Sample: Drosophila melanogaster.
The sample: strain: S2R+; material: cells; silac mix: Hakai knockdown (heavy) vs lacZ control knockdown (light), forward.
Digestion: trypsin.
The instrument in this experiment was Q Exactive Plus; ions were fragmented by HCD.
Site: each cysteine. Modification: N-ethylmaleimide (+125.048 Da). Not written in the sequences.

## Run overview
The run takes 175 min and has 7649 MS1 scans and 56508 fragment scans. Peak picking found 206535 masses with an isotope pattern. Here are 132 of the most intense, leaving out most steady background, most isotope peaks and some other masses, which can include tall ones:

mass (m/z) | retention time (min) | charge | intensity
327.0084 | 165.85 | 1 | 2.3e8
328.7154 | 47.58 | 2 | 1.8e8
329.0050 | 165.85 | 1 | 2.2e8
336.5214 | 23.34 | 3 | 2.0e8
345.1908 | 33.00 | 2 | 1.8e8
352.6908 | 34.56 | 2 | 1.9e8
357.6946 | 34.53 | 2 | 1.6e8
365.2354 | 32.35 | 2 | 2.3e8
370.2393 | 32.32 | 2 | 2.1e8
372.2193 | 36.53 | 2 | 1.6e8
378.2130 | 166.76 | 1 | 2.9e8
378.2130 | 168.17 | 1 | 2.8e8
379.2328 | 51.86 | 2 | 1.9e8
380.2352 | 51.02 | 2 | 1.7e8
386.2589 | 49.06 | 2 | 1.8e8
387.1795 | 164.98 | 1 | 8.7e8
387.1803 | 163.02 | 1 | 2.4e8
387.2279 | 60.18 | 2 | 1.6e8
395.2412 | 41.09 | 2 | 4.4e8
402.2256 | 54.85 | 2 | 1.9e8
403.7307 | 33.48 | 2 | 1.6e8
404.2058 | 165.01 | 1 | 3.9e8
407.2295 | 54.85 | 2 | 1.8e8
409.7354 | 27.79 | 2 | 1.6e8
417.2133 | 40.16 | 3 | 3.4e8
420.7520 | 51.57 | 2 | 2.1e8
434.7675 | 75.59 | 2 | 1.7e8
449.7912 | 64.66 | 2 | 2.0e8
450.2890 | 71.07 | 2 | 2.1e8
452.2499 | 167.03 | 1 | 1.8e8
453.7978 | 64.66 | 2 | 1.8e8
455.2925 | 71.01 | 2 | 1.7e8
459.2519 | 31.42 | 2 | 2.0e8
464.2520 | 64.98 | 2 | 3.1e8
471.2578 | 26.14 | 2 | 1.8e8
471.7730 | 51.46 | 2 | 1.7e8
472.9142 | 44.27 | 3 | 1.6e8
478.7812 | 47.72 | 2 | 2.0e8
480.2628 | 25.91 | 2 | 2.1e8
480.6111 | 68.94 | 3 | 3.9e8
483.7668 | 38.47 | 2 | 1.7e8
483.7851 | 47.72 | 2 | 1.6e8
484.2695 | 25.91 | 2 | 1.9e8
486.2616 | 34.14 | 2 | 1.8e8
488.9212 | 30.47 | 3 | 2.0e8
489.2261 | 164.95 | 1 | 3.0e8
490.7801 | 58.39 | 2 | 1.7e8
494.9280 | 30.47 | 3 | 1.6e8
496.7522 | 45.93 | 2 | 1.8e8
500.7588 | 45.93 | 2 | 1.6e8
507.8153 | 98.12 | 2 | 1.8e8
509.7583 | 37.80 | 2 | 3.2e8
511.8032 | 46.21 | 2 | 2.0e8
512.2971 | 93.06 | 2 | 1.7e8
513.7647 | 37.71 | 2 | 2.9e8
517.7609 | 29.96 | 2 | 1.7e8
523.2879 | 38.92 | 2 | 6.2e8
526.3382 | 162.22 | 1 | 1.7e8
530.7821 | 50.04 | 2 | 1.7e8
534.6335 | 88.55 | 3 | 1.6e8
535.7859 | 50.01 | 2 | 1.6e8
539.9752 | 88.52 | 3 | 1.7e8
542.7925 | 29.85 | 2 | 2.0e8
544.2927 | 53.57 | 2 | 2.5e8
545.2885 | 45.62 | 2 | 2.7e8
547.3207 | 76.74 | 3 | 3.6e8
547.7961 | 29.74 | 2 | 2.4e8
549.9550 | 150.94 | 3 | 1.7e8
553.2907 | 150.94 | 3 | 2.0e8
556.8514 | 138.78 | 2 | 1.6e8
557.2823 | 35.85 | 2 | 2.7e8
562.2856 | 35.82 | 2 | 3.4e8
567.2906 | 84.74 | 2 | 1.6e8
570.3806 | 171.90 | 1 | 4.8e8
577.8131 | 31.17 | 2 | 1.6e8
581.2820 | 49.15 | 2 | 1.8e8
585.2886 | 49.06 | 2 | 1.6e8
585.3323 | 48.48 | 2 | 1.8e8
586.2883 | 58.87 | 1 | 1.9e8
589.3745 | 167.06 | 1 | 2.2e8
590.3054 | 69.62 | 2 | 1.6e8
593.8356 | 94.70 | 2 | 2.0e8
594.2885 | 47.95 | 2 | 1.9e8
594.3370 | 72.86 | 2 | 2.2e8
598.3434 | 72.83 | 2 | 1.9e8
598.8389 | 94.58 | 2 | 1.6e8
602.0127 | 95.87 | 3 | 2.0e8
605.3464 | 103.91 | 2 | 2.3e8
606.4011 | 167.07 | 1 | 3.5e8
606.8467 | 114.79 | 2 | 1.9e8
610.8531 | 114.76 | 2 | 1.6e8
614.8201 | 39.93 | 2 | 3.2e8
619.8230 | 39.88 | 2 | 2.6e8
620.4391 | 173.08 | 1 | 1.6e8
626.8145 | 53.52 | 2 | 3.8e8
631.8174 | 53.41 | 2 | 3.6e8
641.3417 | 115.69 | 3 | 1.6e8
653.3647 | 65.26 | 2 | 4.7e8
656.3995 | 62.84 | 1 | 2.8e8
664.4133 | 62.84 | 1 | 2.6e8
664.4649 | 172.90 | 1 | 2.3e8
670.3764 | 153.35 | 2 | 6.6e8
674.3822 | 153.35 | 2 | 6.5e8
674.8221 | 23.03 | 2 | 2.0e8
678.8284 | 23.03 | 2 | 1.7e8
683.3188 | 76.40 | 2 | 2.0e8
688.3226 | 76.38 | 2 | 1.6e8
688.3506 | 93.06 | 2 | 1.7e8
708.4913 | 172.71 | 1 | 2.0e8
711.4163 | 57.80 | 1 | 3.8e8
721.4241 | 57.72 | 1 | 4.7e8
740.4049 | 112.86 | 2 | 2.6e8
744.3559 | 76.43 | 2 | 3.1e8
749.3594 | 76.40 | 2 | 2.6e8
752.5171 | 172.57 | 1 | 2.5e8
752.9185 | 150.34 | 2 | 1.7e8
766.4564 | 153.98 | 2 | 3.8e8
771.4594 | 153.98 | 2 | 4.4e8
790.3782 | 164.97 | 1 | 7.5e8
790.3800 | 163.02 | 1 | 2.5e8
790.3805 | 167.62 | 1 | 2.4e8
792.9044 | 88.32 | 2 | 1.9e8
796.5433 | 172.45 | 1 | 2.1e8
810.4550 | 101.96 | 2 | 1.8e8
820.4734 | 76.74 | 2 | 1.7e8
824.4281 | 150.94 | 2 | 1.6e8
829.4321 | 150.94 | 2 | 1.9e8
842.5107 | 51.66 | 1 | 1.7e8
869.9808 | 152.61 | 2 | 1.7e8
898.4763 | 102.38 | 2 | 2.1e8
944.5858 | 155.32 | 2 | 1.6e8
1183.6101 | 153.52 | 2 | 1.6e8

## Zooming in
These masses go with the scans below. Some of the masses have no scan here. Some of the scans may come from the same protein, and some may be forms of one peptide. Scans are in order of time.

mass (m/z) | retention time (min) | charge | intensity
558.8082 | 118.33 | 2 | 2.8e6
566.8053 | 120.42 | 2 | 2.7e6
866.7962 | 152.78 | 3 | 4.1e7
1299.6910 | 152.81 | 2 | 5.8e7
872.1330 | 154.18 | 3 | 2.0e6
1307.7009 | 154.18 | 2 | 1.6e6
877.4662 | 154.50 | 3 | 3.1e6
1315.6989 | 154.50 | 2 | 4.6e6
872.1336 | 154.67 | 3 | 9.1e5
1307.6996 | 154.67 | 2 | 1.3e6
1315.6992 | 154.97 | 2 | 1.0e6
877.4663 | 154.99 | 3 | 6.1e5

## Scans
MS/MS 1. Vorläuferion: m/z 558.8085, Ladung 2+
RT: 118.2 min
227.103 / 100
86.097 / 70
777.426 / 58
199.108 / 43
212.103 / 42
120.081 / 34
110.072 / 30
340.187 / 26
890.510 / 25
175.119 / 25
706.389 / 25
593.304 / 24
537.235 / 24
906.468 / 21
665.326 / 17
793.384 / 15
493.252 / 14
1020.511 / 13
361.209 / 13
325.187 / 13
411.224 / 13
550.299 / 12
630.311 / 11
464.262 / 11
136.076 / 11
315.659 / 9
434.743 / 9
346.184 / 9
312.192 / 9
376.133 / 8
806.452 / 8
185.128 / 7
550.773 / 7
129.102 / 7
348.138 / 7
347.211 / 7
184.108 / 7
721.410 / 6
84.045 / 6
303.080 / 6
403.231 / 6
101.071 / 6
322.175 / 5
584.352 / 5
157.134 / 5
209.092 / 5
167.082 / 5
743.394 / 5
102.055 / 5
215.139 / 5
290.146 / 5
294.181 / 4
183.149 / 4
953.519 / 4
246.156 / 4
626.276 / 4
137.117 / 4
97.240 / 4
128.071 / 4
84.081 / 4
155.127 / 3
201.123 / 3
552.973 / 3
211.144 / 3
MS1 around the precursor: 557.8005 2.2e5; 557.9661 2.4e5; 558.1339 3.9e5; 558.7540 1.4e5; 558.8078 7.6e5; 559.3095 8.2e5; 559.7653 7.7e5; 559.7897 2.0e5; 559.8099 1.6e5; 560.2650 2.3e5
Peak assignments: 84.045 (imm E-H2O); 86.097 (imm L/I); 102.055 (imm E); 120.081 (imm F); 128.071 (a1); 157.134 (int. AI-CO); 175.119 (y1); 185.128 (int. AI); 199.108 (a2); 209.092 (b2-H2O); 227.103 (b2); 246.156 (y2); 312.192 (a3); 322.175 (b3-H2O); 340.187 (b3); 411.224 (b4); 464.262 (y4); 593.304 (y5); 706.389 (y6); 777.426 (y7); 890.510 (y8)
Proposed peptides:
  [Delta:H(2)C(2)]-EAIAIEAFAR	fairly confident, 85%

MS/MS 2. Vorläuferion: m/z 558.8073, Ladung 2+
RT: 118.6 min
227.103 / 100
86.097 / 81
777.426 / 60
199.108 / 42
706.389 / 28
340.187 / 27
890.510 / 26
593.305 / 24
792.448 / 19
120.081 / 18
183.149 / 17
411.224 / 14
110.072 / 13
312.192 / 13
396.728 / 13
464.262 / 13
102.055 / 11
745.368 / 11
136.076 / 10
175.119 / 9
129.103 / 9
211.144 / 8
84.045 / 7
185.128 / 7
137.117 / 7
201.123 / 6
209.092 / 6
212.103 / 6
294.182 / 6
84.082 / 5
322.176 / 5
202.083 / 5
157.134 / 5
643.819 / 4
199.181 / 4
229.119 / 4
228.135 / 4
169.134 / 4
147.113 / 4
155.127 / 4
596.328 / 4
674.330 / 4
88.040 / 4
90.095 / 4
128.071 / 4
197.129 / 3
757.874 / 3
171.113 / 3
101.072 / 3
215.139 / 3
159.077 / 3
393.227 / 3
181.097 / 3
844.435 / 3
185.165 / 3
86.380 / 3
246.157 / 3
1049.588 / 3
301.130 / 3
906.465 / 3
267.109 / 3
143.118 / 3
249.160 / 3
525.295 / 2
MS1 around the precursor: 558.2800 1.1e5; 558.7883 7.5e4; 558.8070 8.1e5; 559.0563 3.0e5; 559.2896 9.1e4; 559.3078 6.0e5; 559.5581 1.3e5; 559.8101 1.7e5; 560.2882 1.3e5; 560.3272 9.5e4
Same precursor as scan 1 and at about the same time. Shared peaks include that scan's b4, y1, y2, y4, y5, y6, y7 and y8.
Peak assignments: 84.045 (imm E-H2O); 86.097 (imm L/I); 102.055 (imm E); 120.081 (imm F); 128.071 (a1); 157.134 (int. AI-CO); 175.119 (y1); 185.128 (int. AI); 199.108 (a2); 209.092 (b2-H2O); 227.103 (b2); 246.157 (y2); 312.192 (a3); 322.176 (b3-H2O); 340.187 (b3); 393.227 (y3); 411.224 (b4); 464.262 (y4); 593.305 (y5); 706.389 (y6); 777.426 (y7); 890.510 (y8)
Proposed peptides:
  [Delta:H(2)C(2)]-EAIAIEAFAR	fairly confident, 85%

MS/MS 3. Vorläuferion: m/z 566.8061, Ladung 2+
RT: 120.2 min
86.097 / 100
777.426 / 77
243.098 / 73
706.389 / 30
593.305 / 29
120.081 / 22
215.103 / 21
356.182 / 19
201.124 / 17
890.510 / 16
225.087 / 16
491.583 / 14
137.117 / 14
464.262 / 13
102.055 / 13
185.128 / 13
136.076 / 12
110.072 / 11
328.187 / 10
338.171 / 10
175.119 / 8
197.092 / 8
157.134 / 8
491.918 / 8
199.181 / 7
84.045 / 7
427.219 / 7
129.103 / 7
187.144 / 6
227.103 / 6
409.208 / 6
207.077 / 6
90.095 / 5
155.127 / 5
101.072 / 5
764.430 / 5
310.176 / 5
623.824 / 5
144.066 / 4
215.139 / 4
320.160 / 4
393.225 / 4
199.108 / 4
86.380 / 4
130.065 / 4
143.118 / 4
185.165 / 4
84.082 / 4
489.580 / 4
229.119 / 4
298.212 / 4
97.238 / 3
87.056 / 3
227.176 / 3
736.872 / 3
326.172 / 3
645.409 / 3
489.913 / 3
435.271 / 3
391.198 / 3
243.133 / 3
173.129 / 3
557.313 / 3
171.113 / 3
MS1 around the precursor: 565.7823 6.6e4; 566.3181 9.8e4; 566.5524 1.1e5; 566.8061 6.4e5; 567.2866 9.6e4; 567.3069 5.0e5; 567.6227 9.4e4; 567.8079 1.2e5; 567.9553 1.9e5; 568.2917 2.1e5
Compared with scan 1, this peptide measures about 16.00 Da heavier. The peaks in common include that scan's y1, y4, y5, y6, y7 and y8. Moved by the same mass: that scan's b2 to 243.098, b3 to 356.182, b4 to 427.219.
Peak assignments: 84.045 (imm E-H2O); 86.097 (imm L/I); 102.055 (imm E); 120.081 (imm F); 144.066 (a1); 157.134 (int. AI-CO); 175.119 (y1); 185.128 (int. AI); 215.103 (a2); 215.139 (int. IE-CO); 225.087 (b2-H2O); 243.098 (b2); 243.133 (int. IE); 298.212 (int. IAI); 328.187 (a3); 338.171 (b3-H2O); 356.182 (b3); 393.225 (y3); 409.208 (b4-H2O); 427.219 (b4); 464.262 (y4); 593.305 (y5); 706.389 (y6); 777.426 (y7); 890.510 (y8)
Proposed peptides:
  [Acetyl]-EAIAIEAFAR	leaning, 65%

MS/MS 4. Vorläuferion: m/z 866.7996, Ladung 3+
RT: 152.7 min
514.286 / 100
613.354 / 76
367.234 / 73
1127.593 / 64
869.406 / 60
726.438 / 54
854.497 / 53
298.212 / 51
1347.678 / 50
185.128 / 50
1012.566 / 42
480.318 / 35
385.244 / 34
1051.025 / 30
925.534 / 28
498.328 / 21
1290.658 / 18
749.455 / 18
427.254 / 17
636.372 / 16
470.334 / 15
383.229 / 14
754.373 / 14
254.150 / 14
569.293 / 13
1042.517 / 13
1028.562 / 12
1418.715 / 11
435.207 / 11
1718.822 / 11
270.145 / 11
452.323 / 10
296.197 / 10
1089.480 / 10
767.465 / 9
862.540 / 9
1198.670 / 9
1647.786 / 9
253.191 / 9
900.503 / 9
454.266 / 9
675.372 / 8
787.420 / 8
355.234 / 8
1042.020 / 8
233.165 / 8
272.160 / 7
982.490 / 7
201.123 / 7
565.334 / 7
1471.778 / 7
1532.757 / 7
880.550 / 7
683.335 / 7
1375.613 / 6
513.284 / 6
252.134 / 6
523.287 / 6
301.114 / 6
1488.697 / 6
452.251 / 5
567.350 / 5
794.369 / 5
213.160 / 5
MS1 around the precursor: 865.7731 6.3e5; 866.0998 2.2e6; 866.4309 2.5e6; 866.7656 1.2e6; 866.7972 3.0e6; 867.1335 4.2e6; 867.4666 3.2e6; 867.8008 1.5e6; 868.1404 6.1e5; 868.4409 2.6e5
Peak assignments: 185.128 (b2); 201.123 (int. LS); 213.160 (int. LV); 252.134 (int. PTA-H2O); 270.145 (int. PTA); 298.212 (b3); 301.114 (int. ADN); 367.234 (b4-H2O); 383.229 (int. LPTA); 385.244 (b4); 427.254 (y3); 454.266 (y8-H2O++); 470.334 (a5); 480.318 (b5-H2O); 498.328 (b5); 514.286 (y4); 569.293 (int. PTAIAD); 613.354 (y5); 726.438 (y6); 749.455 (b8-H2O); 767.465 (b8); 854.497 (y7); 862.540 (b9-H2O); 880.550 (b9); 925.534 (y8); 1012.566 (y9); 1042.020 (y20-H2O++); 1042.517 (y20-NH3++); 1051.025 (y20++); 1127.593 (y10); 1290.658 (y11); 1347.678 (y12); 1418.715 (y13); 1471.778 (b15); 1532.757 (y14); 1647.786 (y15); 1718.822 (y16)
Proposed peptides:
  ALLSLPTAIADNAGYDSAQLVSELR[Label:13C(6)15N(4)]	confident, 99%

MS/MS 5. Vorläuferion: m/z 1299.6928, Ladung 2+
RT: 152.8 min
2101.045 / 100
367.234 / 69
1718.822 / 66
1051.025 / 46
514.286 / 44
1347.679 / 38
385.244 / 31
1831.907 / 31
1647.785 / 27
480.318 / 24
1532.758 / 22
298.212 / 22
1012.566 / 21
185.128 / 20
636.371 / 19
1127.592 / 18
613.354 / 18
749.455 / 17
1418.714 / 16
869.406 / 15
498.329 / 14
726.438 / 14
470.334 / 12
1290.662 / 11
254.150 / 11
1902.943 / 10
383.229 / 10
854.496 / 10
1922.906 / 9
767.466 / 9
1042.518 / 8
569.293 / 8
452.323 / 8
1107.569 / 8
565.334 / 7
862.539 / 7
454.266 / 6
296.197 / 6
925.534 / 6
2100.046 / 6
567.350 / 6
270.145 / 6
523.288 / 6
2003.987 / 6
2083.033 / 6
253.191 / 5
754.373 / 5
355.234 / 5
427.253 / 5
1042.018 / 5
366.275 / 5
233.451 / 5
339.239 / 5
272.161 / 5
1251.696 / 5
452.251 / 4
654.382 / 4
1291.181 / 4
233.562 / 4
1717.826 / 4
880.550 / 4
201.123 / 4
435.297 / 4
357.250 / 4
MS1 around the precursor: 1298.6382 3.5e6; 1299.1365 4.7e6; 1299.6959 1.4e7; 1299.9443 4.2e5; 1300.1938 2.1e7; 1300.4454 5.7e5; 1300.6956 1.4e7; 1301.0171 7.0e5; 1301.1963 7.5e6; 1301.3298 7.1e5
The same neutral mass as scan 4, in a different charge state and at about the same time. Shared peaks include that scan's y10, y11, y12, y13, y14, y15, y16 and y20++.
Peak assignments: 185.128 (b2); 201.123 (int. LS); 270.145 (int. PTA); 298.212 (b3); 357.250 (a4); 367.234 (b4-H2O); 383.229 (int. LPTA); 385.244 (b4); 427.253 (y3); 454.266 (int. PTAIA); 470.334 (a5); 480.318 (b5-H2O); 498.329 (b5); 514.286 (y4); 569.293 (int. PTAIAD); 613.354 (y5); 726.438 (y6); 749.455 (b8-H2O); 767.466 (b8); 854.496 (y7); 862.539 (b9-H2O); 880.550 (b9); 925.534 (y8); 1012.566 (y9); 1042.018 (y20-H2O++); 1042.518 (y20-NH3++); 1051.025 (y20++); 1107.569 (y21++); 1127.592 (y10); 1251.696 (b13); 1290.662 (y11); 1291.181 (parent-NH3++); 1347.679 (y12); 1418.714 (y13); 1532.758 (y14); 1647.785 (y15); 1718.822 (y16); 1831.907 (y17); 1902.943 (y18); 2003.987 (y19); 2083.033 (y20-H2O); 2101.045 (y20)
Proposed peptides:
  ALLSLPTAIADNAGYDSAQLVSELR[Label:13C(6)15N(4)]	confident, 99%

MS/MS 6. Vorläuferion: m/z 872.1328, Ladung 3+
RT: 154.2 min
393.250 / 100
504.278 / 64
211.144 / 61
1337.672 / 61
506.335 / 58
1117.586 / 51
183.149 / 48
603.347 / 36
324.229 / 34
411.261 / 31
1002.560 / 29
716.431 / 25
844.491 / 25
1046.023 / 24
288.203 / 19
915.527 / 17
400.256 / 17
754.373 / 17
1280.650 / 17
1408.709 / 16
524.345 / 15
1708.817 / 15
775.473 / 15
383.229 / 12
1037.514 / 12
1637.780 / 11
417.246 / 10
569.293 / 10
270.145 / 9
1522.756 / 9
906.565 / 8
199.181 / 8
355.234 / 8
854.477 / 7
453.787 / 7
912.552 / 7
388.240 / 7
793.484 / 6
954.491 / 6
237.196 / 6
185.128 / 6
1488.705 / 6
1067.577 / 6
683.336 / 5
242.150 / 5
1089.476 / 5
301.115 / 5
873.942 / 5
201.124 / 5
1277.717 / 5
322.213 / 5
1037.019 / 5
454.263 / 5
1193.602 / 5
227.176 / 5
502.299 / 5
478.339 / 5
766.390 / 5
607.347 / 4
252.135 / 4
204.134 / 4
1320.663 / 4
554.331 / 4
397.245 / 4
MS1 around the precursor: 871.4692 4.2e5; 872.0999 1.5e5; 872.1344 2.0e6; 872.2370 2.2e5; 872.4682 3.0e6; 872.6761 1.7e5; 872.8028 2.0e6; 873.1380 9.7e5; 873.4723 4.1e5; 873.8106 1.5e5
Peak assignments: 183.149 (a2); 185.128 (int. AI); 199.181 (int. LL-CO); 201.124 (int. LS); 211.144 (b2); 227.176 (int. LL); 242.150 (int. QL); 252.135 (int. PTA-H2O); 270.145 (int. PTA); 288.203 (y2); 301.115 (int. ADN); 324.229 (b3); 383.229 (int. LPTA); 393.250 (b4-H2O); 411.261 (b4); 417.246 (y3); 454.263 (int. PTAIA); 504.278 (y4); 506.335 (b5-H2O); 524.345 (b5); 569.293 (int. PTAIAD); 603.347 (y5); 716.431 (y6); 775.473 (b8-H2O); 793.484 (b8); 844.491 (y7); 906.565 (b9); 915.527 (y8); 1002.560 (y9); 1037.019 (y20-H2O++); 1037.514 (y20-NH3++); 1046.023 (y20++); 1117.586 (y10); 1277.717 (b13); 1280.650 (y11); 1337.672 (y12); 1408.709 (y13); 1522.756 (y14); 1637.780 (y15); 1708.817 (y16)
Proposed peptides:
  [Delta:H(2)C(2)]-ALLSLPTAIADNAGYDSAQLVSELR	fairly confident, 85%

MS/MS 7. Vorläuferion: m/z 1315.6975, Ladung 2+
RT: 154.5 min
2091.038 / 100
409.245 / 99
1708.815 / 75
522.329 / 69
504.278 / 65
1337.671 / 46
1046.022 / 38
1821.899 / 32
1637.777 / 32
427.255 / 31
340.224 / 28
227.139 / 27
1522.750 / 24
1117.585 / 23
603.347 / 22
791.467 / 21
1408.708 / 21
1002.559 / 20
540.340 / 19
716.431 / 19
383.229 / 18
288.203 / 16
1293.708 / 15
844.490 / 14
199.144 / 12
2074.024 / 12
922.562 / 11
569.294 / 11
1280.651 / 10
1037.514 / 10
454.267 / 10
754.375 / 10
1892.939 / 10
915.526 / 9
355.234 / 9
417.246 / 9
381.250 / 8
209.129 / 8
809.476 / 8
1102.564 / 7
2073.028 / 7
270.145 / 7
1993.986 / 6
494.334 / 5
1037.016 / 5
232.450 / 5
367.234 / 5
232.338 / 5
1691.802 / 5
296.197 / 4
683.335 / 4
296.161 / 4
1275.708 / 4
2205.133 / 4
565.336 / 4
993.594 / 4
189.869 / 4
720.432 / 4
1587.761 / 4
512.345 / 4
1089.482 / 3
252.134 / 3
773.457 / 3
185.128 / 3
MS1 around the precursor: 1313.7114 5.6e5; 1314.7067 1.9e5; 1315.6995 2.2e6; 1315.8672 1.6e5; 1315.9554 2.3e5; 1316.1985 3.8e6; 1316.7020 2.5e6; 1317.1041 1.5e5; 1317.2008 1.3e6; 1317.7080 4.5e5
Compared with scan 6, this peptide measures about 16.00 Da heavier. The peaks in common include scan 6's y10, y11, y12, y13, y14, y15, y16 and y20++. Moved by the same mass: that scan's b3 to 340.224, b4 to 427.255, b5 to 540.340, b8 to 809.476, b9 to 922.562.
Peak assignments: 185.128 (int. AI); 199.144 (a2); 209.129 (b2-H2O); 227.139 (b2); 252.134 (int. PTA-H2O); 270.145 (int. PTA); 288.203 (y2); 340.224 (b3); 383.229 (int. LPTA); 409.245 (b4-H2O); 417.246 (y3); 427.255 (b4); 454.267 (int. PTAIA); 504.278 (y4); 512.345 (a5); 522.329 (b5-H2O); 540.340 (b5); 569.294 (int. PTAIAD); 603.347 (y5); 716.431 (y6); 720.432 (b7-H2O); 791.467 (b8-H2O); 809.476 (b8); 844.490 (y7); 915.526 (y8); 922.562 (b9); 993.594 (b10); 1002.559 (y9); 1037.016 (y20-H2O++); 1037.514 (y20-NH3++); 1046.022 (y20++); 1102.564 (y21++); 1117.585 (y10); 1280.651 (y11); 1293.708 (b13); 1337.671 (y12); 1408.708 (y13); 1522.750 (y14); 1637.777 (y15); 1691.802 (y16-NH3); 1708.815 (y16); 1821.899 (y17); 1892.939 (y18); 1993.986 (y19); 2073.028 (y20-H2O); 2074.024 (y20-NH3); 2091.038 (y20)
Proposed peptides:
  [Acetyl]-ALLSLPTAIADNAGYDSAQLVSELR	fairly confident, 85%

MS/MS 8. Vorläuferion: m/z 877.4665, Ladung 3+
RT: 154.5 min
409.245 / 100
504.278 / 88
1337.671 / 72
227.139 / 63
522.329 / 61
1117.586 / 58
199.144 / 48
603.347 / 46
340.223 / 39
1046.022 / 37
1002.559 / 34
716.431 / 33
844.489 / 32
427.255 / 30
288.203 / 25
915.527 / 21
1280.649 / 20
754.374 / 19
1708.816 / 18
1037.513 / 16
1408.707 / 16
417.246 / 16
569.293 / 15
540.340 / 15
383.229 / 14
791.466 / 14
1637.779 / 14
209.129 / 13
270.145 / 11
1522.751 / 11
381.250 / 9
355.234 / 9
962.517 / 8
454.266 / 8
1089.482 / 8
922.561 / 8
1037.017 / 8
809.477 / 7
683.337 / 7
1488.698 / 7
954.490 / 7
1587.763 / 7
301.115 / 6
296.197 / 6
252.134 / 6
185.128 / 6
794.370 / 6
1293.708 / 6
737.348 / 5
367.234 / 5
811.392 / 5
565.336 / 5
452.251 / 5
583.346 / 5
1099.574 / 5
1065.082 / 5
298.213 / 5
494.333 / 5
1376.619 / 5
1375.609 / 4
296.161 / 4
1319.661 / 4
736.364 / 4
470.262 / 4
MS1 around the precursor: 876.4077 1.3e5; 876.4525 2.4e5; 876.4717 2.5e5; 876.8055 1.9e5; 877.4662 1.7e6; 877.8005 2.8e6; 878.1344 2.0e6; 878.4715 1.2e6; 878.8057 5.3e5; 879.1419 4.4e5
The same neutral mass as scan 7, at another charge and at about the same time. The peaks in common include that scan's y10, y11, y12, y13, y14, y15, y16 and y20++.
Peak assignments: 185.128 (int. AI); 199.144 (a2); 209.129 (y3++); 227.139 (b2); 252.134 (int. PTA-H2O); 270.145 (int. PTA); 288.203 (y2); 301.115 (int. ADN); 340.223 (b3); 383.229 (int. LPTA); 409.245 (b4-H2O); 417.246 (y3); 427.255 (b4); 454.266 (int. PTAIA); 504.278 (y4); 522.329 (b5-H2O); 540.340 (b5); 569.293 (int. PTAIAD); 603.347 (y5); 716.431 (y6); 791.466 (b8-H2O); 809.477 (b8); 844.489 (y7); 915.527 (y8); 922.561 (b9); 1002.559 (y9); 1037.017 (y20-H2O++); 1037.513 (y20-NH3++); 1046.022 (y20++); 1099.574 (y10-H2O); 1117.586 (y10); 1280.649 (y11); 1293.708 (b13); 1319.661 (y12-H2O); 1337.671 (y12); 1408.707 (y13); 1522.751 (y14); 1637.779 (y15); 1708.816 (y16)
Proposed peptides:
  [Acetyl]-ALLSLPTAIADNAGYDSAQLVSELR	fairly confident, 85%

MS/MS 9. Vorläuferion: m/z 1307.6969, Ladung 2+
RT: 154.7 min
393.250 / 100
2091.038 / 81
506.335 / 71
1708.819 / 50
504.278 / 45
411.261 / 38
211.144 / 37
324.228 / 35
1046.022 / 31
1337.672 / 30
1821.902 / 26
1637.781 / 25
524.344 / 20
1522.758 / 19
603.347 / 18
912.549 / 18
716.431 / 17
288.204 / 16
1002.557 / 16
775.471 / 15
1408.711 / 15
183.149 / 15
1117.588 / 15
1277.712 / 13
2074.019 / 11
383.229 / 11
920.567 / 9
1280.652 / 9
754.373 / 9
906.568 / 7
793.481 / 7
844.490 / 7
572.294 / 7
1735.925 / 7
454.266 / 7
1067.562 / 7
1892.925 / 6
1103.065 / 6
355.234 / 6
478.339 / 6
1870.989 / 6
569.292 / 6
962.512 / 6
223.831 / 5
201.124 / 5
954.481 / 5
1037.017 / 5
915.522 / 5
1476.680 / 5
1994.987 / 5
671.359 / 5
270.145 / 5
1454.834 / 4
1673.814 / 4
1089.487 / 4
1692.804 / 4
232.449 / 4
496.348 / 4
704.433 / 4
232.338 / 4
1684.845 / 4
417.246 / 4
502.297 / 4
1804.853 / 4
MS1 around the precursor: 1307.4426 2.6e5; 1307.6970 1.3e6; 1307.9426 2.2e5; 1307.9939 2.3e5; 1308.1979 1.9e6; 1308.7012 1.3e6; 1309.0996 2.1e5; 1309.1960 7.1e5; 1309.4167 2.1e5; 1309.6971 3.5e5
Same neutral mass as scan 6, in a different charge state. Recurring here: scan 6's y10, y11, y12, y13, y14, y15, y16 and y20++.
Peak assignments: 183.149 (a2); 201.124 (int. LS); 211.144 (b2); 270.145 (int. PTA); 288.204 (y2); 324.228 (b3); 383.229 (int. LPTA); 393.250 (b4-H2O); 411.261 (b4); 417.246 (y3); 454.266 (int. PTAIA); 496.348 (a5); 504.278 (y4); 506.335 (b5-H2O); 524.344 (b5); 569.292 (int. PTAIAD); 603.347 (y5); 704.433 (b7-H2O); 716.431 (y6); 775.471 (b8-H2O); 793.481 (b8); 844.490 (y7); 906.568 (b9); 915.522 (y8); 1002.557 (y9); 1037.017 (y20-H2O++); 1046.022 (y20++); 1117.588 (y10); 1277.712 (b13); 1280.652 (y11); 1337.672 (y12); 1408.711 (y13); 1522.758 (y14); 1637.781 (y15); 1708.819 (y16); 1821.902 (y17); 1892.925 (y18); 2074.019 (y20-NH3); 2091.038 (y20)
Proposed peptides:
  [Delta:H(2)C(2)]-ALLSLPTAIADNAGYDSAQLVSELR	fairly confident, 90%

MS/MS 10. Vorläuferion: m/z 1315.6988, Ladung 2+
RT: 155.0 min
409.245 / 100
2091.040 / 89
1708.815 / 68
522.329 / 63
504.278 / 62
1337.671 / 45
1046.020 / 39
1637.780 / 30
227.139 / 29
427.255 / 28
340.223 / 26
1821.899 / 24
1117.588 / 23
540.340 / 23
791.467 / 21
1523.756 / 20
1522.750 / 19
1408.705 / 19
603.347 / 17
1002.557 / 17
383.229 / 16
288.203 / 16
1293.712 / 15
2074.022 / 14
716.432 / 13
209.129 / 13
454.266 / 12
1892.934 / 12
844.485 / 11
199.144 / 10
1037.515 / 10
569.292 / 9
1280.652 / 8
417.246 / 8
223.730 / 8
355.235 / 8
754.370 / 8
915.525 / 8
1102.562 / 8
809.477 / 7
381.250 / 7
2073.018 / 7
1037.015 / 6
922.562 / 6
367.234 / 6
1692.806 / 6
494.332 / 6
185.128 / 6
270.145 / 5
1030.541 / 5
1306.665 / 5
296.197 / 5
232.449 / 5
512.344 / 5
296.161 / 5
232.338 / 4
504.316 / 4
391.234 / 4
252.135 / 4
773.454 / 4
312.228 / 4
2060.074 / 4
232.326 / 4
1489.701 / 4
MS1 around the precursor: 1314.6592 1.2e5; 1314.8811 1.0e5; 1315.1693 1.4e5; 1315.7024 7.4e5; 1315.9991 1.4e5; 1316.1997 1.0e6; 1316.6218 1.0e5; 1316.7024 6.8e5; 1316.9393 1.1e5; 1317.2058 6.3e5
The same precursor as scan 7 and at about the same time. Shared peaks include scan 7's y14, y15, y16, y17, y18, y20, y20++ and y21++.
Peak assignments: 185.128 (int. AI); 199.144 (a2); 209.129 (b2-H2O); 227.139 (b2); 252.135 (int. PTA-H2O); 270.145 (int. PTA); 288.203 (y2); 312.228 (a3); 340.223 (b3); 383.229 (int. LPTA); 409.245 (b4-H2O); 417.246 (y3); 427.255 (b4); 454.266 (int. PTAIA); 504.278 (y4); 512.344 (a5); 522.329 (b5-H2O); 540.340 (b5); 569.292 (int. PTAIAD); 603.347 (y5); 716.432 (y6); 791.467 (b8-H2O); 809.477 (b8); 844.485 (y7); 915.525 (y8); 922.562 (b9); 1002.557 (y9); 1037.015 (y20-H2O++); 1037.515 (y20-NH3++); 1046.020 (y20++); 1102.562 (y21++); 1117.588 (y10); 1280.652 (y11); 1293.712 (b13); 1337.671 (y12); 1408.705 (y13); 1522.750 (y14); 1523.756 (y14 13C); 1637.780 (y15); 1708.815 (y16); 1821.899 (y17); 1892.934 (y18); 2073.018 (y20-H2O); 2074.022 (y20-NH3); 2091.040 (y20)
Proposed peptides:
  [Acetyl]-ALLSLPTAIADNAGYDSAQLVSELR	fairly confident, 90%

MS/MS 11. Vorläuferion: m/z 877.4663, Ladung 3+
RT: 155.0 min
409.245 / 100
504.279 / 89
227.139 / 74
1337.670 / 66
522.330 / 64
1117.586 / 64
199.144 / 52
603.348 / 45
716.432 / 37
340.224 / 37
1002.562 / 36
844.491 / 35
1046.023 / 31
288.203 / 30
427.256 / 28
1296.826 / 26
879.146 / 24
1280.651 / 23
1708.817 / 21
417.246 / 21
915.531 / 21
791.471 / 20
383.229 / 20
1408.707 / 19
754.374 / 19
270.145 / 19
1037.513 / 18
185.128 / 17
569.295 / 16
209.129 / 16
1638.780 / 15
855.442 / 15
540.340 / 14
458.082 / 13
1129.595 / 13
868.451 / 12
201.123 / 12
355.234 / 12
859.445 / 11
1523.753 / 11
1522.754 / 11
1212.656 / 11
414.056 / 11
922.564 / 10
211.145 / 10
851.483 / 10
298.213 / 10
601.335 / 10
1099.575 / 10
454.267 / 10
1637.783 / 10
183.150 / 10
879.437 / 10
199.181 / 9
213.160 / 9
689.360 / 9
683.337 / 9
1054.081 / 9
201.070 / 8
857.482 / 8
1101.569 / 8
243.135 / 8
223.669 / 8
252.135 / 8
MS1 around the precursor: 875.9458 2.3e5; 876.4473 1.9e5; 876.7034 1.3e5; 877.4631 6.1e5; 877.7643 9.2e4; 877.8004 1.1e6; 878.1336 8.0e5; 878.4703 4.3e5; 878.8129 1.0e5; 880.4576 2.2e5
Same precursor as scan 8. Shared peaks include scan 8's y10, y11, y12, y13, y14, y15, y16 and y20++.
Peak assignments: 183.150 (int. LP-CO); 185.128 (int. AI); 199.144 (a2); 201.123 (int. LS); 209.129 (y3++); 211.145 (int. LP); 213.160 (int. LV); 227.139 (b2); 243.135 (int. EL); 252.135 (int. PTA-H2O); 270.145 (int. PTA); 288.203 (y2); 340.224 (b3); 383.229 (int. LPTA); 409.245 (b4-H2O); 417.246 (y3); 427.256 (b4); 454.267 (int. PTAIA); 504.279 (y4); 522.330 (b5-H2O); 540.340 (b5); 569.295 (int. PTAIAD); 603.348 (y5); 716.432 (y6); 791.471 (b8-H2O); 844.491 (y7); 915.531 (y8); 922.564 (b9); 1002.562 (y9); 1037.513 (y20-NH3++); 1046.023 (y20++); 1099.575 (y10-H2O); 1117.586 (y10); 1280.651 (y11); 1337.670 (y12); 1408.707 (y13); 1522.754 (y14); 1523.753 (y14 13C); 1637.783 (y15); 1638.780 (y15 13C); 1708.817 (y16)
Proposed peptides:
  [Acetyl]-ALLSLPTAIADNAGYDSAQLVSELR	fairly confident, 85%

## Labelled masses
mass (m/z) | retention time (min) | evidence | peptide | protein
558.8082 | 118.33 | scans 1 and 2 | [Delta:H(2)C(2)]-EAIAIEAFAR | CCT2
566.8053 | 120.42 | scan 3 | [Acetyl]-EAIAIEAFAR (uncertain) | CCT2, if the peptide is right
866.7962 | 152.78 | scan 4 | ALLSLPTAIADNAGYDSAQLVSELR[Label:13C(6)15N(4)] | CCT2
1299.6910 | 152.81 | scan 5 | ALLSLPTAIADNAGYDSAQLVSELR[Label:13C(6)15N(4)] | CCT2
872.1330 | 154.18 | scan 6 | [Delta:H(2)C(2)]-ALLSLPTAIADNAGYDSAQLVSELR | CCT2
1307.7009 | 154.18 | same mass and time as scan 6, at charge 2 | [Delta:H(2)C(2)]-ALLSLPTAIADNAGYDSAQLVSELR | CCT2
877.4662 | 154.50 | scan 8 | [Acetyl]-ALLSLPTAIADNAGYDSAQLVSELR | CCT2
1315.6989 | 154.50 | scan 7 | [Acetyl]-ALLSLPTAIADNAGYDSAQLVSELR | CCT2
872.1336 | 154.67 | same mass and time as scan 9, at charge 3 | [Delta:H(2)C(2)]-ALLSLPTAIADNAGYDSAQLVSELR | CCT2
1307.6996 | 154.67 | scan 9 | [Delta:H(2)C(2)]-ALLSLPTAIADNAGYDSAQLVSELR | CCT2
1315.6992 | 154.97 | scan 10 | [Acetyl]-ALLSLPTAIADNAGYDSAQLVSELR | CCT2
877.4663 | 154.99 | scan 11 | [Acetyl]-ALLSLPTAIADNAGYDSAQLVSELR | CCT2

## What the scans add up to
- Scans 1, 2, 4, 5, 6, 7, 8, 9, 10 and 11: 2 peptides of T-complex protein 1 subunit beta (CCT2, Q9W392). These scans cover residues 432-466 of its 535 residues. Scan 3 may belong here too.